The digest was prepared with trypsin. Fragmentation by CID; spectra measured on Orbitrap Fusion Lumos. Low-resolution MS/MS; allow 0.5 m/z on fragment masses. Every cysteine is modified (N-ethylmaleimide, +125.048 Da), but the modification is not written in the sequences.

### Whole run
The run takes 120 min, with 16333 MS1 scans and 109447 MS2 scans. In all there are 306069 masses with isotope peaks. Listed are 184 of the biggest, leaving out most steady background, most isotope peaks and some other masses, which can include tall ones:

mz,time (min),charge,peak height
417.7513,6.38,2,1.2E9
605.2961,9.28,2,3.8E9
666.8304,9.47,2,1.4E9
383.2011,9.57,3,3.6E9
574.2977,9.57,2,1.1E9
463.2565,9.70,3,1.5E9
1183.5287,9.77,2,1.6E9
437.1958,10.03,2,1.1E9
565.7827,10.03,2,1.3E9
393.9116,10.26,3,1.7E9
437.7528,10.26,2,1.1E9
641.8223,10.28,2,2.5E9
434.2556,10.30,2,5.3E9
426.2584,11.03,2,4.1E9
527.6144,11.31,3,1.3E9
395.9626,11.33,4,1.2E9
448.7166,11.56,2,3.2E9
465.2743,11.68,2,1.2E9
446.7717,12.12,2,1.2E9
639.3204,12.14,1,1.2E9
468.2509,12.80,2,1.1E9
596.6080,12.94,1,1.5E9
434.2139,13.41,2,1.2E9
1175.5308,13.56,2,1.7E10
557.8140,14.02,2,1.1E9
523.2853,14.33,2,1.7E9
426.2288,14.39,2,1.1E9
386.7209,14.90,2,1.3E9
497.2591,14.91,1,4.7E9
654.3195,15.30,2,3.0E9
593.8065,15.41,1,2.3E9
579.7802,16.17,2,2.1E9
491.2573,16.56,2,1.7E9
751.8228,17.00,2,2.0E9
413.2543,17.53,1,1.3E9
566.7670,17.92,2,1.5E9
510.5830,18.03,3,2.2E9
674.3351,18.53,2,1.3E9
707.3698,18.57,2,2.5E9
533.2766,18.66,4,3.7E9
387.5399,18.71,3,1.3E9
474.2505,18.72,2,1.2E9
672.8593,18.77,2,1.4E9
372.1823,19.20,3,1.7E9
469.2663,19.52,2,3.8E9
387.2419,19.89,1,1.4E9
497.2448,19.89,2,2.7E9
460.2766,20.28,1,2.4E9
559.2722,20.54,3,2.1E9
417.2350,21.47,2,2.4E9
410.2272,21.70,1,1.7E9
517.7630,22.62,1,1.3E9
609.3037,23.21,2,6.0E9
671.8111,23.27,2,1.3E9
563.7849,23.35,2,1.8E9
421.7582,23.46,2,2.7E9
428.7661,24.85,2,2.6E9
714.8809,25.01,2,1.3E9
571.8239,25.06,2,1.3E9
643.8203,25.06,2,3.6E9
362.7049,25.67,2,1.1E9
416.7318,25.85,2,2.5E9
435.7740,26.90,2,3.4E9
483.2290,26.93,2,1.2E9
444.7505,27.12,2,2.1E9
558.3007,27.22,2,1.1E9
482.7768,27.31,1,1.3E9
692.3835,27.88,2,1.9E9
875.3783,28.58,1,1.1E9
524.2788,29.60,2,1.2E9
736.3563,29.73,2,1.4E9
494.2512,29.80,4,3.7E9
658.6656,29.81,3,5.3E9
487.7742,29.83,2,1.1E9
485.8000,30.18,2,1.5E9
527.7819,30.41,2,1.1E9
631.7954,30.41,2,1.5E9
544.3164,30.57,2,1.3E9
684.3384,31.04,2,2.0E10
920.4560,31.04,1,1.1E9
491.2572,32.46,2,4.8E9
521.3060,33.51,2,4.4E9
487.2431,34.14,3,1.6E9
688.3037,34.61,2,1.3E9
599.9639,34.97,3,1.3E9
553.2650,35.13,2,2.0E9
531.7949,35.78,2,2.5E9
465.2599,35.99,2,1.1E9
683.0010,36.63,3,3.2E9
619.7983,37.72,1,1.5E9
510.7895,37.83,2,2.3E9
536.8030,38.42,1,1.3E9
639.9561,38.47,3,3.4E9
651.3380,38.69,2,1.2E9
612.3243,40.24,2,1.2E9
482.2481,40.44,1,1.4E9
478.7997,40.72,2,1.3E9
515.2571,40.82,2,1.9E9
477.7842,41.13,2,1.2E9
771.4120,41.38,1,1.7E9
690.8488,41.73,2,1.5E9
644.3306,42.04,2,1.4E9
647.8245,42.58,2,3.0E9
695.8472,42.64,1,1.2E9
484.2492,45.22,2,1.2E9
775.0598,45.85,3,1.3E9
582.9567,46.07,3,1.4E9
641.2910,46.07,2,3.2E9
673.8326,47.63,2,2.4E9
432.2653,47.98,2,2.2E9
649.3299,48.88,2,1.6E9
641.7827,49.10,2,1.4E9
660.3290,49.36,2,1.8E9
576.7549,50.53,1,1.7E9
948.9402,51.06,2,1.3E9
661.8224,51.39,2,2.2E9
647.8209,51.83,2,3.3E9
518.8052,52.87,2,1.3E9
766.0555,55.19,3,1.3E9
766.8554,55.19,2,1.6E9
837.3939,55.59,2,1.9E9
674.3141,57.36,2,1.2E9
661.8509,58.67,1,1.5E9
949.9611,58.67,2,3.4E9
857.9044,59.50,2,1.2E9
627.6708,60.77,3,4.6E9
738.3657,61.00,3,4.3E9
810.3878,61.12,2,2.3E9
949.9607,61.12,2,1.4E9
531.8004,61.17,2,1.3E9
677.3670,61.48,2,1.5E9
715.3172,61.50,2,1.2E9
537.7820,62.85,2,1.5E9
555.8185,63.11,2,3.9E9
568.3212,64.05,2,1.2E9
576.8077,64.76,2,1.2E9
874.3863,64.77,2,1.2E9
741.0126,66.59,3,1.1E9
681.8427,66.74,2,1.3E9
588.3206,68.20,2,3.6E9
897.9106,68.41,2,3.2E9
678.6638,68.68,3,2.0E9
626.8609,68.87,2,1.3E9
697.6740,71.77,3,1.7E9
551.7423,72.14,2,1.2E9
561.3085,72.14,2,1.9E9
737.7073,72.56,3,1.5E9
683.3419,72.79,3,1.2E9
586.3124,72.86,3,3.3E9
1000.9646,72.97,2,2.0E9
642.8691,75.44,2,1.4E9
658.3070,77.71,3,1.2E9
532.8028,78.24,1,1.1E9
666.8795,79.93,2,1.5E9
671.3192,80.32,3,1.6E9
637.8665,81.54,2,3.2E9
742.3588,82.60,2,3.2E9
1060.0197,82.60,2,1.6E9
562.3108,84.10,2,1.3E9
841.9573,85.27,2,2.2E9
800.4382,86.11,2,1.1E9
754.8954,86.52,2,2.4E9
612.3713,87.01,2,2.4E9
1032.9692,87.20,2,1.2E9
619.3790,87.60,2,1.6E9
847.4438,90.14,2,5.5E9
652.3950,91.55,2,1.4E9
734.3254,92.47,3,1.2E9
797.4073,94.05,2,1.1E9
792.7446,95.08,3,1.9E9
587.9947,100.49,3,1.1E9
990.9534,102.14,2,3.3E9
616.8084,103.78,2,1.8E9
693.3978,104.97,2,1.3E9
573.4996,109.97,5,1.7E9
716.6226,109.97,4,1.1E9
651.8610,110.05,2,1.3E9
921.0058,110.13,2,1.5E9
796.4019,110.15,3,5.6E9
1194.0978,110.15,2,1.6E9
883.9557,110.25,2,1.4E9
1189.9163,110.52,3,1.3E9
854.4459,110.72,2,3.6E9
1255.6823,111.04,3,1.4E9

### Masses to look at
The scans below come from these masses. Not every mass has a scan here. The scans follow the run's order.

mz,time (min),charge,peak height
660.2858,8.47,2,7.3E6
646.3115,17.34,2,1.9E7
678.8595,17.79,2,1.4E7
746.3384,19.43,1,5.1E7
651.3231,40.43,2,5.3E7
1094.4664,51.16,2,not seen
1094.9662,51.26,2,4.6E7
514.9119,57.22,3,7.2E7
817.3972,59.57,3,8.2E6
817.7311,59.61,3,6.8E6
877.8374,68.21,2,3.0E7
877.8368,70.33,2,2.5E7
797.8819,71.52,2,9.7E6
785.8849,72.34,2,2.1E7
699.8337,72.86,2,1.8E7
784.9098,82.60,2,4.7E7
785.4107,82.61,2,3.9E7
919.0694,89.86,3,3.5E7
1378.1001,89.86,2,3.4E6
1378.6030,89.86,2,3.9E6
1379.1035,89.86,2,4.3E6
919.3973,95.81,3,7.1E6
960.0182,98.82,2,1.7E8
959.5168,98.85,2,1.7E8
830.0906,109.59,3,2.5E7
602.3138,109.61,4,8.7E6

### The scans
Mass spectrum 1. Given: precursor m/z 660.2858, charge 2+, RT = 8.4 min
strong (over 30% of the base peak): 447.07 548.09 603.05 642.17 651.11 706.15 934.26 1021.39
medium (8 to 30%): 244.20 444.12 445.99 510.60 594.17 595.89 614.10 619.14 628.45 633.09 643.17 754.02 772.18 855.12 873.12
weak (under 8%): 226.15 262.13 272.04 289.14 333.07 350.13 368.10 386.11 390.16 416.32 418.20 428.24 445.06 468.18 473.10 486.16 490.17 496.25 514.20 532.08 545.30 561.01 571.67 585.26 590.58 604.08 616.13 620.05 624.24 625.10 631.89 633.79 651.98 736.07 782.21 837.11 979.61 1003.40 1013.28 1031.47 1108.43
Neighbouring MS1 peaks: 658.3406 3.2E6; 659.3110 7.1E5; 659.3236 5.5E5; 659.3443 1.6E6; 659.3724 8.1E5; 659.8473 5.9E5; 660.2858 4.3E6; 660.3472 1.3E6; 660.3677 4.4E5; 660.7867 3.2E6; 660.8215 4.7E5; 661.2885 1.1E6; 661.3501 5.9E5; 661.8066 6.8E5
Potential peptides:
#1 GGPSSCSATGTNR (confidence 0.99)
Peak labels: 272.04 y2-17; 289.14 y2; 368.10 b5-18; 386.11 b5; 390.16 y3; 447.07 y4; 548.09 y5; 594.17 y11-18^2+; 603.05 y11^2+; 614.10 b6; 619.14 y6; 620.05 y6 13C; 651.11 p-18^2+; 706.15 y7; 754.02 b8-18; 772.18 b8; 855.12 b9-18; 873.12 b9; 934.26 y8; 1013.28 b11-18; 1021.39 y9; 1108.43 y10

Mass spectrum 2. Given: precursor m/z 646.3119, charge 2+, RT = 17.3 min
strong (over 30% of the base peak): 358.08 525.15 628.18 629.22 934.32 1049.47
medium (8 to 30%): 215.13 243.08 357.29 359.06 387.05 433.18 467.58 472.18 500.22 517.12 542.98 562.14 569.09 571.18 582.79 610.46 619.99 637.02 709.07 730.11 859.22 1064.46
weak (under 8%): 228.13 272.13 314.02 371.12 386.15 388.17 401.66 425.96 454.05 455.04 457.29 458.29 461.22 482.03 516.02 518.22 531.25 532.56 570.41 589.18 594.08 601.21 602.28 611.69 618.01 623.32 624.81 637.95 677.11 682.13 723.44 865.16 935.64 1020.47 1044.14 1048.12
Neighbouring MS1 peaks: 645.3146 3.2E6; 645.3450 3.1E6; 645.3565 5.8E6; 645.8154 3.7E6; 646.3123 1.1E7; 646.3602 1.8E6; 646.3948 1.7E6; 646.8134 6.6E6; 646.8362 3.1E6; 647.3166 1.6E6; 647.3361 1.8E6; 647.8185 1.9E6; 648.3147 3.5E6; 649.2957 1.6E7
Potential peptides:
#1 IEDPQFEGQTK (confidence 0.99)
Peak labels: 215.13 a2; 243.08 b2; 358.08 b3; 359.06 b3 13C; 433.18 y4; 455.04 b4; 467.58 y8^2+; 525.15 y9^2+; 562.14 y5; 637.02 p-18^2+; 709.07 y6; 730.11 b6; 859.22 b7; 934.32 y8; 1044.14 b9; 1049.47 y9

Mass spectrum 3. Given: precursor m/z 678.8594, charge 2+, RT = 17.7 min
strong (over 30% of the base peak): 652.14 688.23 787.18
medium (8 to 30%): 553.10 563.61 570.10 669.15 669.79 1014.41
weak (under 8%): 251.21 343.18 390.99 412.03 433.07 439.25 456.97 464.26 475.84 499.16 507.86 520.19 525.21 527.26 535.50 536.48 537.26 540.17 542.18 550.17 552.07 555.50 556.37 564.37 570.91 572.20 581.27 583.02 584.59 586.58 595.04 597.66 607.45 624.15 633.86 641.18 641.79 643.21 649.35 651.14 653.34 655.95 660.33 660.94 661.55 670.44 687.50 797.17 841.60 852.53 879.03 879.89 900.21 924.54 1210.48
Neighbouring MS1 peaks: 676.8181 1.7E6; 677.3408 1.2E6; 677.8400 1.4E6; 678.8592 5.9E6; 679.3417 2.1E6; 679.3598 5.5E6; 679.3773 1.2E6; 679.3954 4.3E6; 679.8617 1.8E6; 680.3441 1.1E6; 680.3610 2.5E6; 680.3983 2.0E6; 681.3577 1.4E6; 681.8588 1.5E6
Potential peptides:
#1 AAAENIVPASSGAAK (confidence 0.99)
Peak labels: 433.07 y5; 456.97 b5; 520.19 y6; 542.18 a6; 552.07 b6-18; 553.10 b6-17; 563.61 y12-18^2+ or y12-17^2+; 570.10 b6; 570.91 b6 13C; 641.18 a7; 651.14 b7-18; 652.14 b7-17; 653.34 b7-17 13C; 669.15 b7; 669.79 p-18^2+; 688.23 y8; 787.18 y9; 900.21 y10; 1014.41 y11; 1210.48 b14

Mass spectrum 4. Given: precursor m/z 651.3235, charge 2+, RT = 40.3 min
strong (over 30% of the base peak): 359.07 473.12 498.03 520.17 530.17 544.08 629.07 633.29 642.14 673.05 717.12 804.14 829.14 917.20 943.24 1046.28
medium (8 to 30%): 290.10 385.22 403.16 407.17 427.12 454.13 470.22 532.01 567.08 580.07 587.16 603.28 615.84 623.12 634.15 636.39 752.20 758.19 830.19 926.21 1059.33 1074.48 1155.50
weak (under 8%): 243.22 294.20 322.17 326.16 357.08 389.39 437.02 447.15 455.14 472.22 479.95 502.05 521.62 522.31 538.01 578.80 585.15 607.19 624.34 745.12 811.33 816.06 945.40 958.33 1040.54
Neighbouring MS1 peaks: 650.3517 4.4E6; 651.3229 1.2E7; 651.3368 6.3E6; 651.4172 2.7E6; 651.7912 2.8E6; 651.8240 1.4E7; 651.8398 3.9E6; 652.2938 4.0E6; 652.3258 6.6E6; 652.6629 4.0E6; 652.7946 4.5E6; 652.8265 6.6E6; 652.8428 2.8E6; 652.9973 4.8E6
Potential peptides:
#1 AAIEIMEANPDK (confidence 0.99)
Peak labels: 357.08 a4; 359.07 y3; 385.22 b4; 470.22 a5; 473.12 y4; 479.95 b5-18; 498.03 b5; 544.08 y5; 580.07 y10^2+; 615.84 y11^2+; 629.07 b6; 642.14 p-18^2+; 673.05 y6; 758.19 b7; 804.14 y7; 811.33 b8-18; 829.14 b8; 830.19 b8 13C; 917.20 y8; 926.21 b9-17; 943.24 b9; 1040.54 b10; 1046.28 y9; 1155.50 b11

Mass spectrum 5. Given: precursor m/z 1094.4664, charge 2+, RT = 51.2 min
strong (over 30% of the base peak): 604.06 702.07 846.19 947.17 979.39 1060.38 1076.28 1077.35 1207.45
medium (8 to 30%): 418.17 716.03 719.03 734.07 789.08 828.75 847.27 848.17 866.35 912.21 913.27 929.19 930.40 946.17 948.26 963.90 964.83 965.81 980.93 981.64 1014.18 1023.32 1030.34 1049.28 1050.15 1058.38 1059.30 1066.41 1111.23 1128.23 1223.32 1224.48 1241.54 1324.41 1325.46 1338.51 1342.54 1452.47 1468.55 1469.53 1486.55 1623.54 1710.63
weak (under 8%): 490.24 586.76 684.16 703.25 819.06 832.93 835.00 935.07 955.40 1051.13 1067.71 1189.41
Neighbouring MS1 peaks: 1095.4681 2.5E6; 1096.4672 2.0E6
Potential peptides:
#1 YDQASGNNMFLTGSPDDAER (confidence 0.99)
Peak labels: 490.24 y4; 604.06 b6-18 or y11^2+; 684.16 y6-18; 702.07 y6; 703.25 y6 13C; 719.03 b7-17; 789.08 y7; 846.19 y8; 847.27 y8 13C; 947.17 y9; 948.26 y9 13C; 955.40 y18^2+; 1060.38 y10; 1111.23 b10-17; 1128.23 b10; 1189.41 y11-18; 1207.45 y11; 1223.32 b11-18; 1224.48 b11-17; 1241.54 b11; 1324.41 b12-18; 1325.46 b12-17; 1338.51 y12; 1342.54 b12; 1452.47 y13; 1468.55 b14-18; 1486.55 b14; 1623.54 y15; 1710.63 y16

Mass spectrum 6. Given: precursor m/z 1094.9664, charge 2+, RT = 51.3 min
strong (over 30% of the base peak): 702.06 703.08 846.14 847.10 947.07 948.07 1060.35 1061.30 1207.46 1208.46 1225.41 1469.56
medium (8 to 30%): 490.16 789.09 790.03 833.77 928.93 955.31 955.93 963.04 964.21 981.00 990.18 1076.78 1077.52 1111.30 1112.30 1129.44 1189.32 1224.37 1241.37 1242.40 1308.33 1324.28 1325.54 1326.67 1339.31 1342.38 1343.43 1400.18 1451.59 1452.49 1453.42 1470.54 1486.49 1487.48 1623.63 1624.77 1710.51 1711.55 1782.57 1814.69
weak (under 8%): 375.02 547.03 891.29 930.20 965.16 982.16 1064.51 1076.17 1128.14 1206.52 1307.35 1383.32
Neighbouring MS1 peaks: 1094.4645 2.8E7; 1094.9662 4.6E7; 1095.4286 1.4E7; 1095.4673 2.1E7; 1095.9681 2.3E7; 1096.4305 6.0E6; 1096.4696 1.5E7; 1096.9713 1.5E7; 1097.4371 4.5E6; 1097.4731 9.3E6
Compared with scan 5, this peptide measures about 1.00 Da heavier. Recurring here: scan 5's y4, y6, y7, y8, y9, y10 and y11.
Potential peptides:
#1 YDQASGN(deam)NMFLTGSPDDAER (confidence 0.50)
#2 YDQASGNN(deam)MFLTGSPDDAER (confidence 0.35)
Peak labels for the leading candidate: 375.02 y3; 490.16 y4; 547.03 b5-18; 702.06 y6; 703.08 y6 13C; 789.09 y7; 790.03 y7 13C; 846.14 y8; 930.20 y9-17; 947.07 y9; 955.93 y18^2+; 964.21 b9-18; 1060.35 y10; 1111.30 b10-18; 1129.44 b10; 1207.46 y11; 1224.37 b11-18; 1225.41 b11-17; 1242.40 b11; 1325.54 b12-18; 1326.67 b12-18 13C; 1343.43 b12; 1383.32 b13-17; 1469.56 b14-18; 1487.48 b14; 1624.77 y15; 1711.55 y16; 1782.57 y17; 1814.69 b17

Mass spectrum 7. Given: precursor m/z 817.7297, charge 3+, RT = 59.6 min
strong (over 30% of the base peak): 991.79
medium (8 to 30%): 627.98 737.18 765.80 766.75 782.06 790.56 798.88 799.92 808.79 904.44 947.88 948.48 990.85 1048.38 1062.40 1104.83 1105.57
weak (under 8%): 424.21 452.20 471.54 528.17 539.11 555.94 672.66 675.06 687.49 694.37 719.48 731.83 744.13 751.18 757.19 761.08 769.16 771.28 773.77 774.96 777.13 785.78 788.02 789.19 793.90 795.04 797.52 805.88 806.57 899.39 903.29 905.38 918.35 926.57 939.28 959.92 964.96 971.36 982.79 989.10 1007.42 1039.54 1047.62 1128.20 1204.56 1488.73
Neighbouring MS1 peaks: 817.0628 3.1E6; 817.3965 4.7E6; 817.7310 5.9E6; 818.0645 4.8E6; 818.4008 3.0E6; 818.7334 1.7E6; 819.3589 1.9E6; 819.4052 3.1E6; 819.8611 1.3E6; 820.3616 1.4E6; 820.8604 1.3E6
Potential peptides:
#1 AGLNLSSYIGENSDHSEFKPGAR with an M+2 precursor (confidence 0.90)
Peak labels: 737.18 y13^2+ or y20^3+; 765.80 y14^2+; 806.57 b8; 947.88 y17^2+; 948.48 a10; 990.85 y18^2+; 1047.62 y19^2+; 1104.83 y20^2+; 1105.57 b11

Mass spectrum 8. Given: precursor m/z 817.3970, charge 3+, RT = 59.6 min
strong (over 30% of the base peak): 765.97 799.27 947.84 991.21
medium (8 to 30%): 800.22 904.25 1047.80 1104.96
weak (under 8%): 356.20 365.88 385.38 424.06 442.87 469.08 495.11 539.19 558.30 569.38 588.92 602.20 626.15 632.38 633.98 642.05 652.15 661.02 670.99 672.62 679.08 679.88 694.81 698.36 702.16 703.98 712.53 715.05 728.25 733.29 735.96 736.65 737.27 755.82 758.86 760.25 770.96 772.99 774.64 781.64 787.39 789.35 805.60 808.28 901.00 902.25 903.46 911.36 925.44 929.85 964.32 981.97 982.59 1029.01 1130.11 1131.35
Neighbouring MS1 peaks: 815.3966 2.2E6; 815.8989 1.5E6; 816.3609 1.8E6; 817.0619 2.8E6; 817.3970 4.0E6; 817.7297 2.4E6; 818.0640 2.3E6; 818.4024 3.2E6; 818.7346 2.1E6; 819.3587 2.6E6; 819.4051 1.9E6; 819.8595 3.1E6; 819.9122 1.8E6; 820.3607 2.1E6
Potential peptides:
#1 AGLNLSSYIGENSDHSEFKPGAR with an M+1 precursor (confidence 0.90)
Peak labels: 356.20 b4; 765.97 y14^2+; 904.25 y16^2+; 947.84 y17^2+; 991.21 y18^2+; 1047.80 y19^2+; 1104.96 y20^2+

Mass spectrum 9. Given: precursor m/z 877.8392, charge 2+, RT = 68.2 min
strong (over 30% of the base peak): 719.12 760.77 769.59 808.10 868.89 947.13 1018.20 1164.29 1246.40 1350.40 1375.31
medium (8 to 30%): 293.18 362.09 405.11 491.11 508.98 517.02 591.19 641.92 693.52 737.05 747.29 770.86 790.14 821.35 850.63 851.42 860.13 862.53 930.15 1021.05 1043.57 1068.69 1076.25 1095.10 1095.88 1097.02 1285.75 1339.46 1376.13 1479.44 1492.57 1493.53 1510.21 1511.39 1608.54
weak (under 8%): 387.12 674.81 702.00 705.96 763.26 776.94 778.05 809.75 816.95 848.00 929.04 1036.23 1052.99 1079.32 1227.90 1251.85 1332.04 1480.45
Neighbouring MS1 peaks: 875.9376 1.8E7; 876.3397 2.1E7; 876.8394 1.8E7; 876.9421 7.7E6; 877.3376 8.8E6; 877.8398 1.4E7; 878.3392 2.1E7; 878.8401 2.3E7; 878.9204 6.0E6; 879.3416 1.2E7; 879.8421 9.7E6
Potential peptides:
#1 DTYECACQWEEK (confidence 0.99)
Peak labels: 362.09 b3-18; 387.12 y3-18; 405.11 y3; 491.11 b4-18; 508.98 b4; 591.19 y4; 702.00 y5-17; 719.12 y5; 737.05 b5; 760.77 y10-18^2+; 769.59 y10^2+; 790.14 b6-18; 808.10 b6; 868.89 p-18^2+; 930.15 y6-17; 947.13 y6; 1018.20 y7; 1036.23 b7; 1164.29 b8; 1246.40 y8; 1350.40 b9; 1375.31 y9; 1376.13 y9 13C; 1479.44 b10; 1480.45 b10 13C; 1608.54 b11

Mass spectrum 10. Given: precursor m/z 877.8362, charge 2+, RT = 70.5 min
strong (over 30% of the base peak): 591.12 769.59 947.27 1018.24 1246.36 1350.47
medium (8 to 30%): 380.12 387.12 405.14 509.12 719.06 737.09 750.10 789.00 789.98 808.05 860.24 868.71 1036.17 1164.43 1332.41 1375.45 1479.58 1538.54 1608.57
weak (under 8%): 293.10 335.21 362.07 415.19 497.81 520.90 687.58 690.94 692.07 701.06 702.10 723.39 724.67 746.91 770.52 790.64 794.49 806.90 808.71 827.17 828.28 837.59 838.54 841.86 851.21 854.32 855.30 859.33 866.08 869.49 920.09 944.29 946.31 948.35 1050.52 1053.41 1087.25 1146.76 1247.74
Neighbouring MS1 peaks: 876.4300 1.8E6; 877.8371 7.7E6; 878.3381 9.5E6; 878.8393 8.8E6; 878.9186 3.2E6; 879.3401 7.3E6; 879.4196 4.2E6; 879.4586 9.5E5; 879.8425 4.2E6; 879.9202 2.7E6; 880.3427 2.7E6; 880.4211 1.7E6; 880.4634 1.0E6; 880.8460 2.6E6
Same precursor as scan 9, but 2 min later. Recurring here: that scan's b11, y3, y4, y6, y7, y8, y9 and y10^2+.
Potential peptides:
#1 DTYECACQWEEK (confidence 0.99)
Peak labels: 362.07 b3-18; 380.12 b3; 387.12 y3-18; 405.14 y3; 509.12 b4; 591.12 y4; 702.10 y5-17; 719.06 b5-18 or y5; 737.09 b5; 769.59 y10^2+; 808.05 b6; 868.71 p-18^2+; 947.27 y6; 948.35 y6 13C; 1018.24 y7; 1036.17 b7; 1164.43 b8; 1246.36 y8; 1332.41 b9-18; 1350.47 b9; 1375.45 y9; 1479.58 b10; 1538.54 y10; 1608.57 b11

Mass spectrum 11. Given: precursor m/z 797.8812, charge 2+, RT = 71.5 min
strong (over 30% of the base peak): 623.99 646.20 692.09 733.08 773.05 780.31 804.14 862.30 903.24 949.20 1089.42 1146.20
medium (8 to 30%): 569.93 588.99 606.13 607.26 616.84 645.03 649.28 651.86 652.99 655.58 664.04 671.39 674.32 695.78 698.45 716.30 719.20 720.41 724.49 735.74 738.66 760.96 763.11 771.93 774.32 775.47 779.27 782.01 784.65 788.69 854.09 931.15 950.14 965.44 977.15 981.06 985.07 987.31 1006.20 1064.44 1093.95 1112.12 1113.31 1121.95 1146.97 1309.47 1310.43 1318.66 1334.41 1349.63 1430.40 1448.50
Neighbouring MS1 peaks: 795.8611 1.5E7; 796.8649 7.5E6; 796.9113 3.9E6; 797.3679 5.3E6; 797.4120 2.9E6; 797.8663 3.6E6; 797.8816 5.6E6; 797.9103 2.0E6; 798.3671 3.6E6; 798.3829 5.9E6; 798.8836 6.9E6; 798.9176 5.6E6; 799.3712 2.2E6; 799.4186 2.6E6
Potential peptides:
#1 GVEYGWVASGPMDVK (confidence 0.99)
Peak labels: 588.99 y5; 646.20 y6; 664.04 a6; 692.09 b6; 733.08 y7; 788.69 p-18^2+; 804.14 y8; 862.30 b8; 903.24 y9; 931.15 b9-18; 949.20 b9; 950.14 b9 13C; 1006.20 b10; 1089.42 y10; 1146.20 y11; 1309.47 y12; 1310.43 y12 13C; 1430.40 b14-18; 1448.50 b14

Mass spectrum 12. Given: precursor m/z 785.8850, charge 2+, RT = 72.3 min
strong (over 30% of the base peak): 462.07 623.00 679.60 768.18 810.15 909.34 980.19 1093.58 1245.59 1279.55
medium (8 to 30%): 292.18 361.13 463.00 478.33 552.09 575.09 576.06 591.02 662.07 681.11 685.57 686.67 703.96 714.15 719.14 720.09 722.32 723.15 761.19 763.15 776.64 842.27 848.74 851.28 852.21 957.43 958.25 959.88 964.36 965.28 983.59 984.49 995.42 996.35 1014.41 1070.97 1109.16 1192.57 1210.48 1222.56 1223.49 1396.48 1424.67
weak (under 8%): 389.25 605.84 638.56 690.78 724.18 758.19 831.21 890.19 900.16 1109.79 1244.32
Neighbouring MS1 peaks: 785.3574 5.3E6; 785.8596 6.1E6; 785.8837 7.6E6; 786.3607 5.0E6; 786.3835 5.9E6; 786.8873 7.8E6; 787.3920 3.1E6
Potential peptides:
#1 YQGELAVEEYLEK (confidence 0.99)
Peak labels: 292.18 b2; 389.25 y3; 552.09 y4; 591.02 b5; 662.07 b6; 681.11 y5; 761.19 b7; 776.64 p-18^2+; 810.15 y6; 890.19 b8; 909.34 y7; 980.19 y8; 1093.58 y9; 1222.56 y10; 1223.49 y10 13C; 1279.55 y11; 1424.67 b12

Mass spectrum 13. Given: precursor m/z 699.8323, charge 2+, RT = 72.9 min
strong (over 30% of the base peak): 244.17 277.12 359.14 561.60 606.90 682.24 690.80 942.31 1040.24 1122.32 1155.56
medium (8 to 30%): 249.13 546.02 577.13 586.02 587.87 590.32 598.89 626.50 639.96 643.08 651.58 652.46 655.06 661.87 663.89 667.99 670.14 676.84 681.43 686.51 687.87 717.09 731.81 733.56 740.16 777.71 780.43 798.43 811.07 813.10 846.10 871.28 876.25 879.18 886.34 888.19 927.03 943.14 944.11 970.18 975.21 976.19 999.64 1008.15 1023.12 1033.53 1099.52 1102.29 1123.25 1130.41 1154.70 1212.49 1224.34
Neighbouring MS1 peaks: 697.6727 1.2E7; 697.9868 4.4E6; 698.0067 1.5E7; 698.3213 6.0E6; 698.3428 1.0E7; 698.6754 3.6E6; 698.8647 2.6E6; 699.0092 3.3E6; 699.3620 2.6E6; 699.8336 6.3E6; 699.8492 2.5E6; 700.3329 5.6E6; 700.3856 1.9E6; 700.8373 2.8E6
Potential peptides:
#1 LYFEEMNIDPK (confidence 0.99)
Peak labels: 244.17 y2; 249.13 a2; 277.12 b2; 359.14 y3; 561.60 y9^2+; 586.02 y5; 682.24 b5; 690.80 p-18^2+; 717.09 y6; 813.10 b6; 846.10 y7; 975.21 y8; 976.19 y8 13C; 1040.24 b8; 1122.32 y9; 1123.25 y9 13C; 1155.56 b9

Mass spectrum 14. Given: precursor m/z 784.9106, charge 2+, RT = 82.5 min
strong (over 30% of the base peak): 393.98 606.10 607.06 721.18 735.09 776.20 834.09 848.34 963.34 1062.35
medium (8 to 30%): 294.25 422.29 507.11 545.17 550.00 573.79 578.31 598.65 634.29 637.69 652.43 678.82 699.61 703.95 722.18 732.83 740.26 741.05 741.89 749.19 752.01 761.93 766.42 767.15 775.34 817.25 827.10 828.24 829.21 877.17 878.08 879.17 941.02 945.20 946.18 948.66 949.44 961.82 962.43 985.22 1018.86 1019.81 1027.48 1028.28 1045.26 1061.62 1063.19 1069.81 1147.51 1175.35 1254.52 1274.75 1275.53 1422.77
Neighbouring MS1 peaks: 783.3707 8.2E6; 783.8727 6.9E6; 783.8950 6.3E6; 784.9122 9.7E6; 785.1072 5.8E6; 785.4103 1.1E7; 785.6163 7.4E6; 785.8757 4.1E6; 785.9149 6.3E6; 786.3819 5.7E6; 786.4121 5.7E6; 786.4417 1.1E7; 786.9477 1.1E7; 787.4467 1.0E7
Potential peptides:
#1 MYVIVEINGQQFK (confidence 0.99)
Peak labels: 393.98 b3; 422.29 y3; 507.11 b4; 550.00 y4; 606.10 b5; 607.06 y5; 637.69 y11^2+; 721.18 y6; 722.18 y6 13C; 735.09 b6; 776.20 p-18^2+; 817.25 y7-17; 834.09 y7; 848.34 b7; 945.20 b8-17 or y8-18; 946.18 y8-17; 962.43 b8; 963.34 y8; 1045.26 y9-17; 1062.35 y9; 1063.19 y9 13C; 1147.51 b10; 1175.35 y10; 1274.75 y11; 1275.53 b11

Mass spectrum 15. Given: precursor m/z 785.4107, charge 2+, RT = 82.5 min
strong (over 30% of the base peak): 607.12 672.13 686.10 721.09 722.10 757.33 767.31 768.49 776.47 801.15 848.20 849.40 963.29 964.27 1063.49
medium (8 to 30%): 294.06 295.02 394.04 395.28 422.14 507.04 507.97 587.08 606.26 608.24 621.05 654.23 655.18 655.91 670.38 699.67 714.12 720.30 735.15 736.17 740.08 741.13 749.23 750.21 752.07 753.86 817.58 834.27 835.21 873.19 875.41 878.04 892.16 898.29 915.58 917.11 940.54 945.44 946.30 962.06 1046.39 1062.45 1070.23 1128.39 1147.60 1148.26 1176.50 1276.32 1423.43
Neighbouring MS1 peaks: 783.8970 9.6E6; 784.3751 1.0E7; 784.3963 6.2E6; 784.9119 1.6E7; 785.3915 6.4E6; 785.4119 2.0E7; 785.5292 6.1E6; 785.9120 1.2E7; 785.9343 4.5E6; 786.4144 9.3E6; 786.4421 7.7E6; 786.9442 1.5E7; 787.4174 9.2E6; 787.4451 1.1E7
Against scan 14, this peptide measures about 1.00 Da heavier. Recurring here: scan 14's b3, b4, b5, b6, b7, y3 and y5.
Potential peptides:
#1 MYVIVEIN(deam)GQQFK (confidence 0.75)
#2 MYVIVEINGQQFK with an M+1 precursor (confidence 0.15)
Either deamidation, or the instrument picked a heavier isotope.
Peak labels for the leading candidate: 294.06 y2; 295.02 b2; 394.04 b3; 422.14 y3; 507.04 b4; 606.26 b5; 607.12 y5; 722.10 y6; 735.15 b6; 736.17 b6 13C; 776.47 p-18^2+; 848.20 b7; 946.30 b8-17 or y8-18; 963.29 b8; 964.27 y8; 1046.39 y9-17; 1063.49 y9; 1148.26 b10; 1176.50 y10; 1276.32 b11; 1423.43 b12

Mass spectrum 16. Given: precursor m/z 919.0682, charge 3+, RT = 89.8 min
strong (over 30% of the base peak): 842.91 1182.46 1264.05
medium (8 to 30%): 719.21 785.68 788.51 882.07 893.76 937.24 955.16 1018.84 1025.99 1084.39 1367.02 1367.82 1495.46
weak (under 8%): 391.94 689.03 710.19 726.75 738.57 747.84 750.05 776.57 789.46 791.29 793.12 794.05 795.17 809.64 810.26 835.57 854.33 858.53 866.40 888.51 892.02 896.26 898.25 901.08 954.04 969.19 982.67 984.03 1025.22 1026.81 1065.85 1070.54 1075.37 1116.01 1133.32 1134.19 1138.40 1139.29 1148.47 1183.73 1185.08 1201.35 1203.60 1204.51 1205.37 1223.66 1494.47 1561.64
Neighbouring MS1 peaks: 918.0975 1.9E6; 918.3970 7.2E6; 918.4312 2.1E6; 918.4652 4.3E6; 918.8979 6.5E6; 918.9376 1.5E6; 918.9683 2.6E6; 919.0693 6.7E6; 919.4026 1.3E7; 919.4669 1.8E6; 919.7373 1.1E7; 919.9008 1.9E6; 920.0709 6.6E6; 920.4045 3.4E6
Potential peptides:
#1 VEYPVMYSTDPENGHMFNCIQR (confidence 0.90)
Peak labels: 391.94 b3; 719.21 b6; 785.68 y12^2+; 788.51 y19^3+; 842.91 y13^2+ or y20^3+; 882.07 b7; 893.76 y14^2+; 937.24 y15^2+; 969.19 b8; 1018.84 y16^2+; 1084.39 y17^2+; 1182.46 y19^2+; 1264.05 y20^2+

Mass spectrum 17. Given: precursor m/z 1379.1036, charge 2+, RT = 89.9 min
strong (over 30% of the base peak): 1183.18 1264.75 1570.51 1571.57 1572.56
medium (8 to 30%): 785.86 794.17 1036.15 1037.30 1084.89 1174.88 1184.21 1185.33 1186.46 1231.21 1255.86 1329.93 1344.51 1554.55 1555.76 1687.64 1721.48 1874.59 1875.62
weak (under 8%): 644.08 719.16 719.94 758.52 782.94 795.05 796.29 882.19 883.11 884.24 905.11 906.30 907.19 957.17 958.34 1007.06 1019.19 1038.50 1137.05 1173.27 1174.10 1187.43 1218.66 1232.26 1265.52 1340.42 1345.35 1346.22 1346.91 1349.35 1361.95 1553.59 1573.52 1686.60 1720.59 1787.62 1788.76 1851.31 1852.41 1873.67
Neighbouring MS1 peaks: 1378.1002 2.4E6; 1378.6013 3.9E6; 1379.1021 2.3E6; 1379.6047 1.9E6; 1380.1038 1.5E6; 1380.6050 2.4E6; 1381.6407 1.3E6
Potential peptides:
#1 VEYPVMYSTDPEN(deam)GHMFNCIQR with an M+1 precursor (confidence 0.55)
#2 VEYPVMYSTDPENGHMFN(deam)CIQR with an M+1 precursor (confidence 0.30)
#3 VEYPVMYSTDPENGHMFNCIQ(deam)R with an M+1 precursor (confidence 0.10)
Peak labels for the leading candidate: 644.08 y4; 719.16 b6; 882.19 b7; 905.11 y6; 1036.15 y7; 1084.89 y17^2+; 1173.27 y8; 1183.18 y19^2+; 1185.33 b10; 1264.75 y20^2+; 1553.59 y12-18; 1554.55 y12-17; 1571.57 y12; 1572.56 y12 13C; 1686.60 y13; 1720.59 b15; 1787.62 y14; 1788.76 y14 13C; 1874.59 y15; 1875.62 y15 13C

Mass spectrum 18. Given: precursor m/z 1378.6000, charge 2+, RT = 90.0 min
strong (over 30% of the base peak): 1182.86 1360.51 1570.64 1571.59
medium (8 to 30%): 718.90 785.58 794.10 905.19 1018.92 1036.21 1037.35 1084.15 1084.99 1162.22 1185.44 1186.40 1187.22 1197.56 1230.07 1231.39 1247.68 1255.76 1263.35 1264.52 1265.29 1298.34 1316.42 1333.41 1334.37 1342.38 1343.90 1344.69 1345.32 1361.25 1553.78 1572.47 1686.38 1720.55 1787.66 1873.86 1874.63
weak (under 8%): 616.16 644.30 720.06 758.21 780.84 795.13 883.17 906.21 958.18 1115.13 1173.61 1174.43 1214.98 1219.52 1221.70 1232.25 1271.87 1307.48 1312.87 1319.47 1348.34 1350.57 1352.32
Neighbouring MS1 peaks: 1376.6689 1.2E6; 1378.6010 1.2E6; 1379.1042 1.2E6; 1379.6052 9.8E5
Potential peptides:
#1 VEYPVMYSTDPENGHMFNCIQR with an M+1 precursor (confidence 0.65)
#2 VEYPVMYSTDPEN(deam)GHMFNCIQR (confidence 0.30)
Either deamidation, or the instrument picked a heavier isotope.
Peak labels for the leading candidate: 644.30 y4; 758.21 y5; 785.58 y12^2+; 905.19 y6; 906.21 y6 13C; 1018.92 y16^2+; 1036.21 y7; 1037.35 y7 13C; 1084.15 y17^2+; 1182.86 y19^2+; 1185.44 b10; 1264.52 b11-18 or y20^2+; 1319.47 y21-18^2+; 1570.64 y12; 1571.59 y12 13C; 1873.86 y15

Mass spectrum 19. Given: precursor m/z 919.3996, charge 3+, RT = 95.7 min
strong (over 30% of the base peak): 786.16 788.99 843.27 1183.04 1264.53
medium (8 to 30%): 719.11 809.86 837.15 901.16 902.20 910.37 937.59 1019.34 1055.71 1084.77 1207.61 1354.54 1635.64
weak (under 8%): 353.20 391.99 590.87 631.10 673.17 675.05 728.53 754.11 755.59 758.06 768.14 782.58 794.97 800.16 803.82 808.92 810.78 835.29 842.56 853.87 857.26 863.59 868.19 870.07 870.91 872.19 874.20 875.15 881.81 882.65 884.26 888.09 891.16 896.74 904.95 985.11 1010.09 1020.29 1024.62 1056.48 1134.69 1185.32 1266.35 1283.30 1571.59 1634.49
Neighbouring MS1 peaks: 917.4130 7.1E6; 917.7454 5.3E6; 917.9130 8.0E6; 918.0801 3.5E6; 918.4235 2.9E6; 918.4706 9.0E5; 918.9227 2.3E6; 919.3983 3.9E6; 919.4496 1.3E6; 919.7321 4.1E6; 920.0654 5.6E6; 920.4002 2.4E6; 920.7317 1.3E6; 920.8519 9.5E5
Compared with scan 16, the neutral mass is about 0.99 Da heavier. Recurring here: scan 16's b3, b6, y12^2+, y15^2+, y17^2+, y19^3+ and y20^2+.
Potential peptides:
#1 VEYPVMYSTDPEN(deam)GHMFNCIQR (confidence 0.65)
#2 VEYPVMYSTDPENGHMFN(deam)CIQR (confidence 0.10)
#3 VEYPVMYSTDPENGHMFNCIQ(deam)R (confidence 0.10)
Too few site-determining ions to place the modification firmly.
Peak labels for the leading candidate: 391.99 b3; 673.17 y10^2+; 719.11 b6; 786.16 y12^2+; 788.99 y19^3+; 937.59 y15^2+; 1019.34 y16^2+ or y7-17; 1084.77 y17^2+; 1183.04 y19^2+; 1185.32 b10; 1264.53 y20^2+; 1571.59 y12

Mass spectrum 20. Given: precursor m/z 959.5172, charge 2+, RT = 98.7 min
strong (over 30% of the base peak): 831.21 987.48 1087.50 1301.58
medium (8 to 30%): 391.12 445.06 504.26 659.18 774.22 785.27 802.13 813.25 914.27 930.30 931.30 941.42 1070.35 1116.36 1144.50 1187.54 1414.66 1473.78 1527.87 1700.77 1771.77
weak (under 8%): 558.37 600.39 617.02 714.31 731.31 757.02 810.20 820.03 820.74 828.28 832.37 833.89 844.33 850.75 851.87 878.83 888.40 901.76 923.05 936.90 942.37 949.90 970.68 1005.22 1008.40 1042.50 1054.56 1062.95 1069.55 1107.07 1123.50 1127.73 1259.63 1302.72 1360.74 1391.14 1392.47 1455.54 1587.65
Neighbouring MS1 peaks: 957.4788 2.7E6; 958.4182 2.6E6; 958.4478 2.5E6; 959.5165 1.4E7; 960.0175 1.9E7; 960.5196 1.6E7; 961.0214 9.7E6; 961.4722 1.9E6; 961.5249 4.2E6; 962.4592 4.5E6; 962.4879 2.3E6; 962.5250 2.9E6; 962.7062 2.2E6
Potential peptides:
#1 NYIIINAEGVGDTINLAK (confidence 0.99)
Peak labels: 391.12 b3; 445.06 y4; 504.26 b4; 558.37 y5; 600.39 b5-17; 659.18 y6; 714.31 b6-17; 731.31 b6; 774.22 y7; 785.27 b7-17; 802.13 b7; 813.25 y8-18; 831.21 y8; 832.37 y8 13C; 914.27 b8-17; 930.30 y9; 987.48 y10; 1069.55 b10-18; 1070.35 b10-17; 1087.50 b10; 1116.36 y11; 1144.50 b11; 1187.54 y12; 1259.63 b12; 1301.58 y13; 1302.72 y13 13C; 1360.74 b13; 1414.66 y14; 1455.54 b14-18; 1473.78 b14; 1527.87 y15; 1587.65 b15; 1700.77 b16; 1771.77 b17

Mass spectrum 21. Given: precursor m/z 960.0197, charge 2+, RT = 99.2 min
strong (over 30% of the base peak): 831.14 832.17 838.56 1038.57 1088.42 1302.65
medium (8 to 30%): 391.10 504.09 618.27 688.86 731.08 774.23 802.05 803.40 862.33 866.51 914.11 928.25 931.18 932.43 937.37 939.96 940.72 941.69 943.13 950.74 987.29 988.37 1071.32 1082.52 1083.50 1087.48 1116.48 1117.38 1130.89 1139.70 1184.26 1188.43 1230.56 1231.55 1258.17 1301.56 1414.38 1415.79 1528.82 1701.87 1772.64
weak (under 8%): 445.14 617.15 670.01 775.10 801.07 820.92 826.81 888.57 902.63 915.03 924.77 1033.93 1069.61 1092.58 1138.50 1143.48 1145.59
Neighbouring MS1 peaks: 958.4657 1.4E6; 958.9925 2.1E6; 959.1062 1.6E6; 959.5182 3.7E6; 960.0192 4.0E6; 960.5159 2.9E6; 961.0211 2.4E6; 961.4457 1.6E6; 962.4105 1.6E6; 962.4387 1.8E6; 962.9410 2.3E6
Potential peptides:
#1 NYIIINAEGVGDTINLAK with an M+1 precursor (confidence 0.85)
#2 NYIIIN(deam)AEGVGDTINLAK (confidence 0.05)
Either deamidation, or the instrument picked a heavier isotope.
Peak labels for the leading candidate: 391.10 b3; 445.14 y4; 504.09 b4; 617.15 b5; 731.08 b6; 774.23 y7; 802.05 b7; 820.92 y16^2+; 831.14 y8; 902.63 y17^2+; 914.11 b8-17; 931.18 b8; 987.29 y10; 988.37 b9; 1087.48 b10; 1116.48 y11; 1301.56 y13; 1414.38 y14

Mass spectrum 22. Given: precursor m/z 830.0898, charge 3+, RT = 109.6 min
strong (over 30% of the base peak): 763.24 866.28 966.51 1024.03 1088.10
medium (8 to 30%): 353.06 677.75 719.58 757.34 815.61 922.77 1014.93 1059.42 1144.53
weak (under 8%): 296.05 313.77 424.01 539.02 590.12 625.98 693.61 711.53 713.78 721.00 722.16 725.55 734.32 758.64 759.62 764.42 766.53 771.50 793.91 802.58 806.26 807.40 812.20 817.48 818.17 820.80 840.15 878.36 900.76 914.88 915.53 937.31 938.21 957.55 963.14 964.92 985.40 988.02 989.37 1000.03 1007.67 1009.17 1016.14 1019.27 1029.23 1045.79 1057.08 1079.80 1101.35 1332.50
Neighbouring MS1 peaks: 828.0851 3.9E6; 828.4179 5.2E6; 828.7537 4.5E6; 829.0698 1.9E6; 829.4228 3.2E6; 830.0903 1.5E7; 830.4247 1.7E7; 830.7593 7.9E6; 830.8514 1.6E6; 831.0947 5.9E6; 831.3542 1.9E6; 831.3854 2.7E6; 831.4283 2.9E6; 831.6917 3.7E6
Potential peptides:
#1 EAIGADSLTYLSQTGLVEAIGHDK (confidence 0.90)
Peak labels: 353.06 b4-18; 677.75 y13^2+; 734.32 y14^2+; 757.34 b8; 815.61 y15^2+; 866.28 y16^2+; 922.77 y17^2+; 966.51 y18^2+; 1014.93 y19-18^2+; 1024.03 y19^2+; 1059.42 y20^2+; 1088.10 y21^2+; 1144.53 y22^2+

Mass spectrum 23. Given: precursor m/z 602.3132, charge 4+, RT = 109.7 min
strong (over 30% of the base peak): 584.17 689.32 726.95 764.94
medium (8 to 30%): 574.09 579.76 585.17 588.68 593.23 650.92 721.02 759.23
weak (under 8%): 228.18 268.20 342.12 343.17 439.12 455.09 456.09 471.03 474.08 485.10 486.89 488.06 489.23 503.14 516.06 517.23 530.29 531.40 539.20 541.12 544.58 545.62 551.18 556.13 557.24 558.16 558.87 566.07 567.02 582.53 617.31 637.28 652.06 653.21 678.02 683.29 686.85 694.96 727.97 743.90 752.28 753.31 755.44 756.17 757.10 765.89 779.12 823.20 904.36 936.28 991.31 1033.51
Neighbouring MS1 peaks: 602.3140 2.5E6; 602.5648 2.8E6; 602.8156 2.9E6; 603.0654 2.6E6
Potential peptides:
#1 INIDTINHLVDVSTEDMHVLK (confidence 0.98)
Peak labels: 228.18 b2; 574.09 y15-17^3+ or y15-18^3+; 579.76 y10^2+ or y15^3+; 637.28 y11^2+; 650.92 y17^3+; 686.85 y12^2+; 689.32 y18^3+; 726.95 y19^3+; 759.23 y20-18^3+ or b14-18^2+; 764.94 y20^3+; 1033.51 y18^2+

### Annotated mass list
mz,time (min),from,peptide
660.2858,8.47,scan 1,GGPSSCSATGTNR
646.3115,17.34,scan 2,IEDPQFEGQTK
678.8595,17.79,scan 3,AAAENIVPASSGAAK
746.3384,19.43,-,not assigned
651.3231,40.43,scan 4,AAIEIMEANPDK
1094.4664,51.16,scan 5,YDQASGNNMFLTGSPDDAER
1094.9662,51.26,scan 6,YDQASGN(deam)NMFLTGSPDDAER (uncertain)
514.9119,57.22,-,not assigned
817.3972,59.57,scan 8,AGLNLSSYIGENSDHSEFKPGAR with an M+1 precursor
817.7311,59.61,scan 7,AGLNLSSYIGENSDHSEFKPGAR with an M+2 precursor
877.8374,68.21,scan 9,DTYECACQWEEK
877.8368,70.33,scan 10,DTYECACQWEEK
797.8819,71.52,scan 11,GVEYGWVASGPMDVK
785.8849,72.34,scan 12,YQGELAVEEYLEK
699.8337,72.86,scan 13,LYFEEMNIDPK
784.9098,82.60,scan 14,MYVIVEINGQQFK
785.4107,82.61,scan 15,MYVIVEIN(deam)GQQFK (uncertain)
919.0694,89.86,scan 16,VEYPVMYSTDPENGHMFNCIQR
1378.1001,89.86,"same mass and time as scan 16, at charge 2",VEYPVMYSTDPENGHMFNCIQR
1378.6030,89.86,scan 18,VEYPVMYSTDPENGHMFNCIQR with an M+1 precursor (uncertain)
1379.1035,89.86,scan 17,VEYPVMYSTDPEN(deam)GHMFNCIQR with an M+1 precursor (uncertain)
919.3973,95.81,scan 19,VEYPVMYSTDPEN(deam)GHMFNCIQR (site uncertain)
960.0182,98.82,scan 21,NYIIINAEGVGDTINLAK with an M+1 precursor
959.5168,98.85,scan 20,NYIIINAEGVGDTINLAK
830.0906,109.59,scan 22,EAIGADSLTYLSQTGLVEAIGHDK
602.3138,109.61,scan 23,INIDTINHLVDVSTEDMHVLK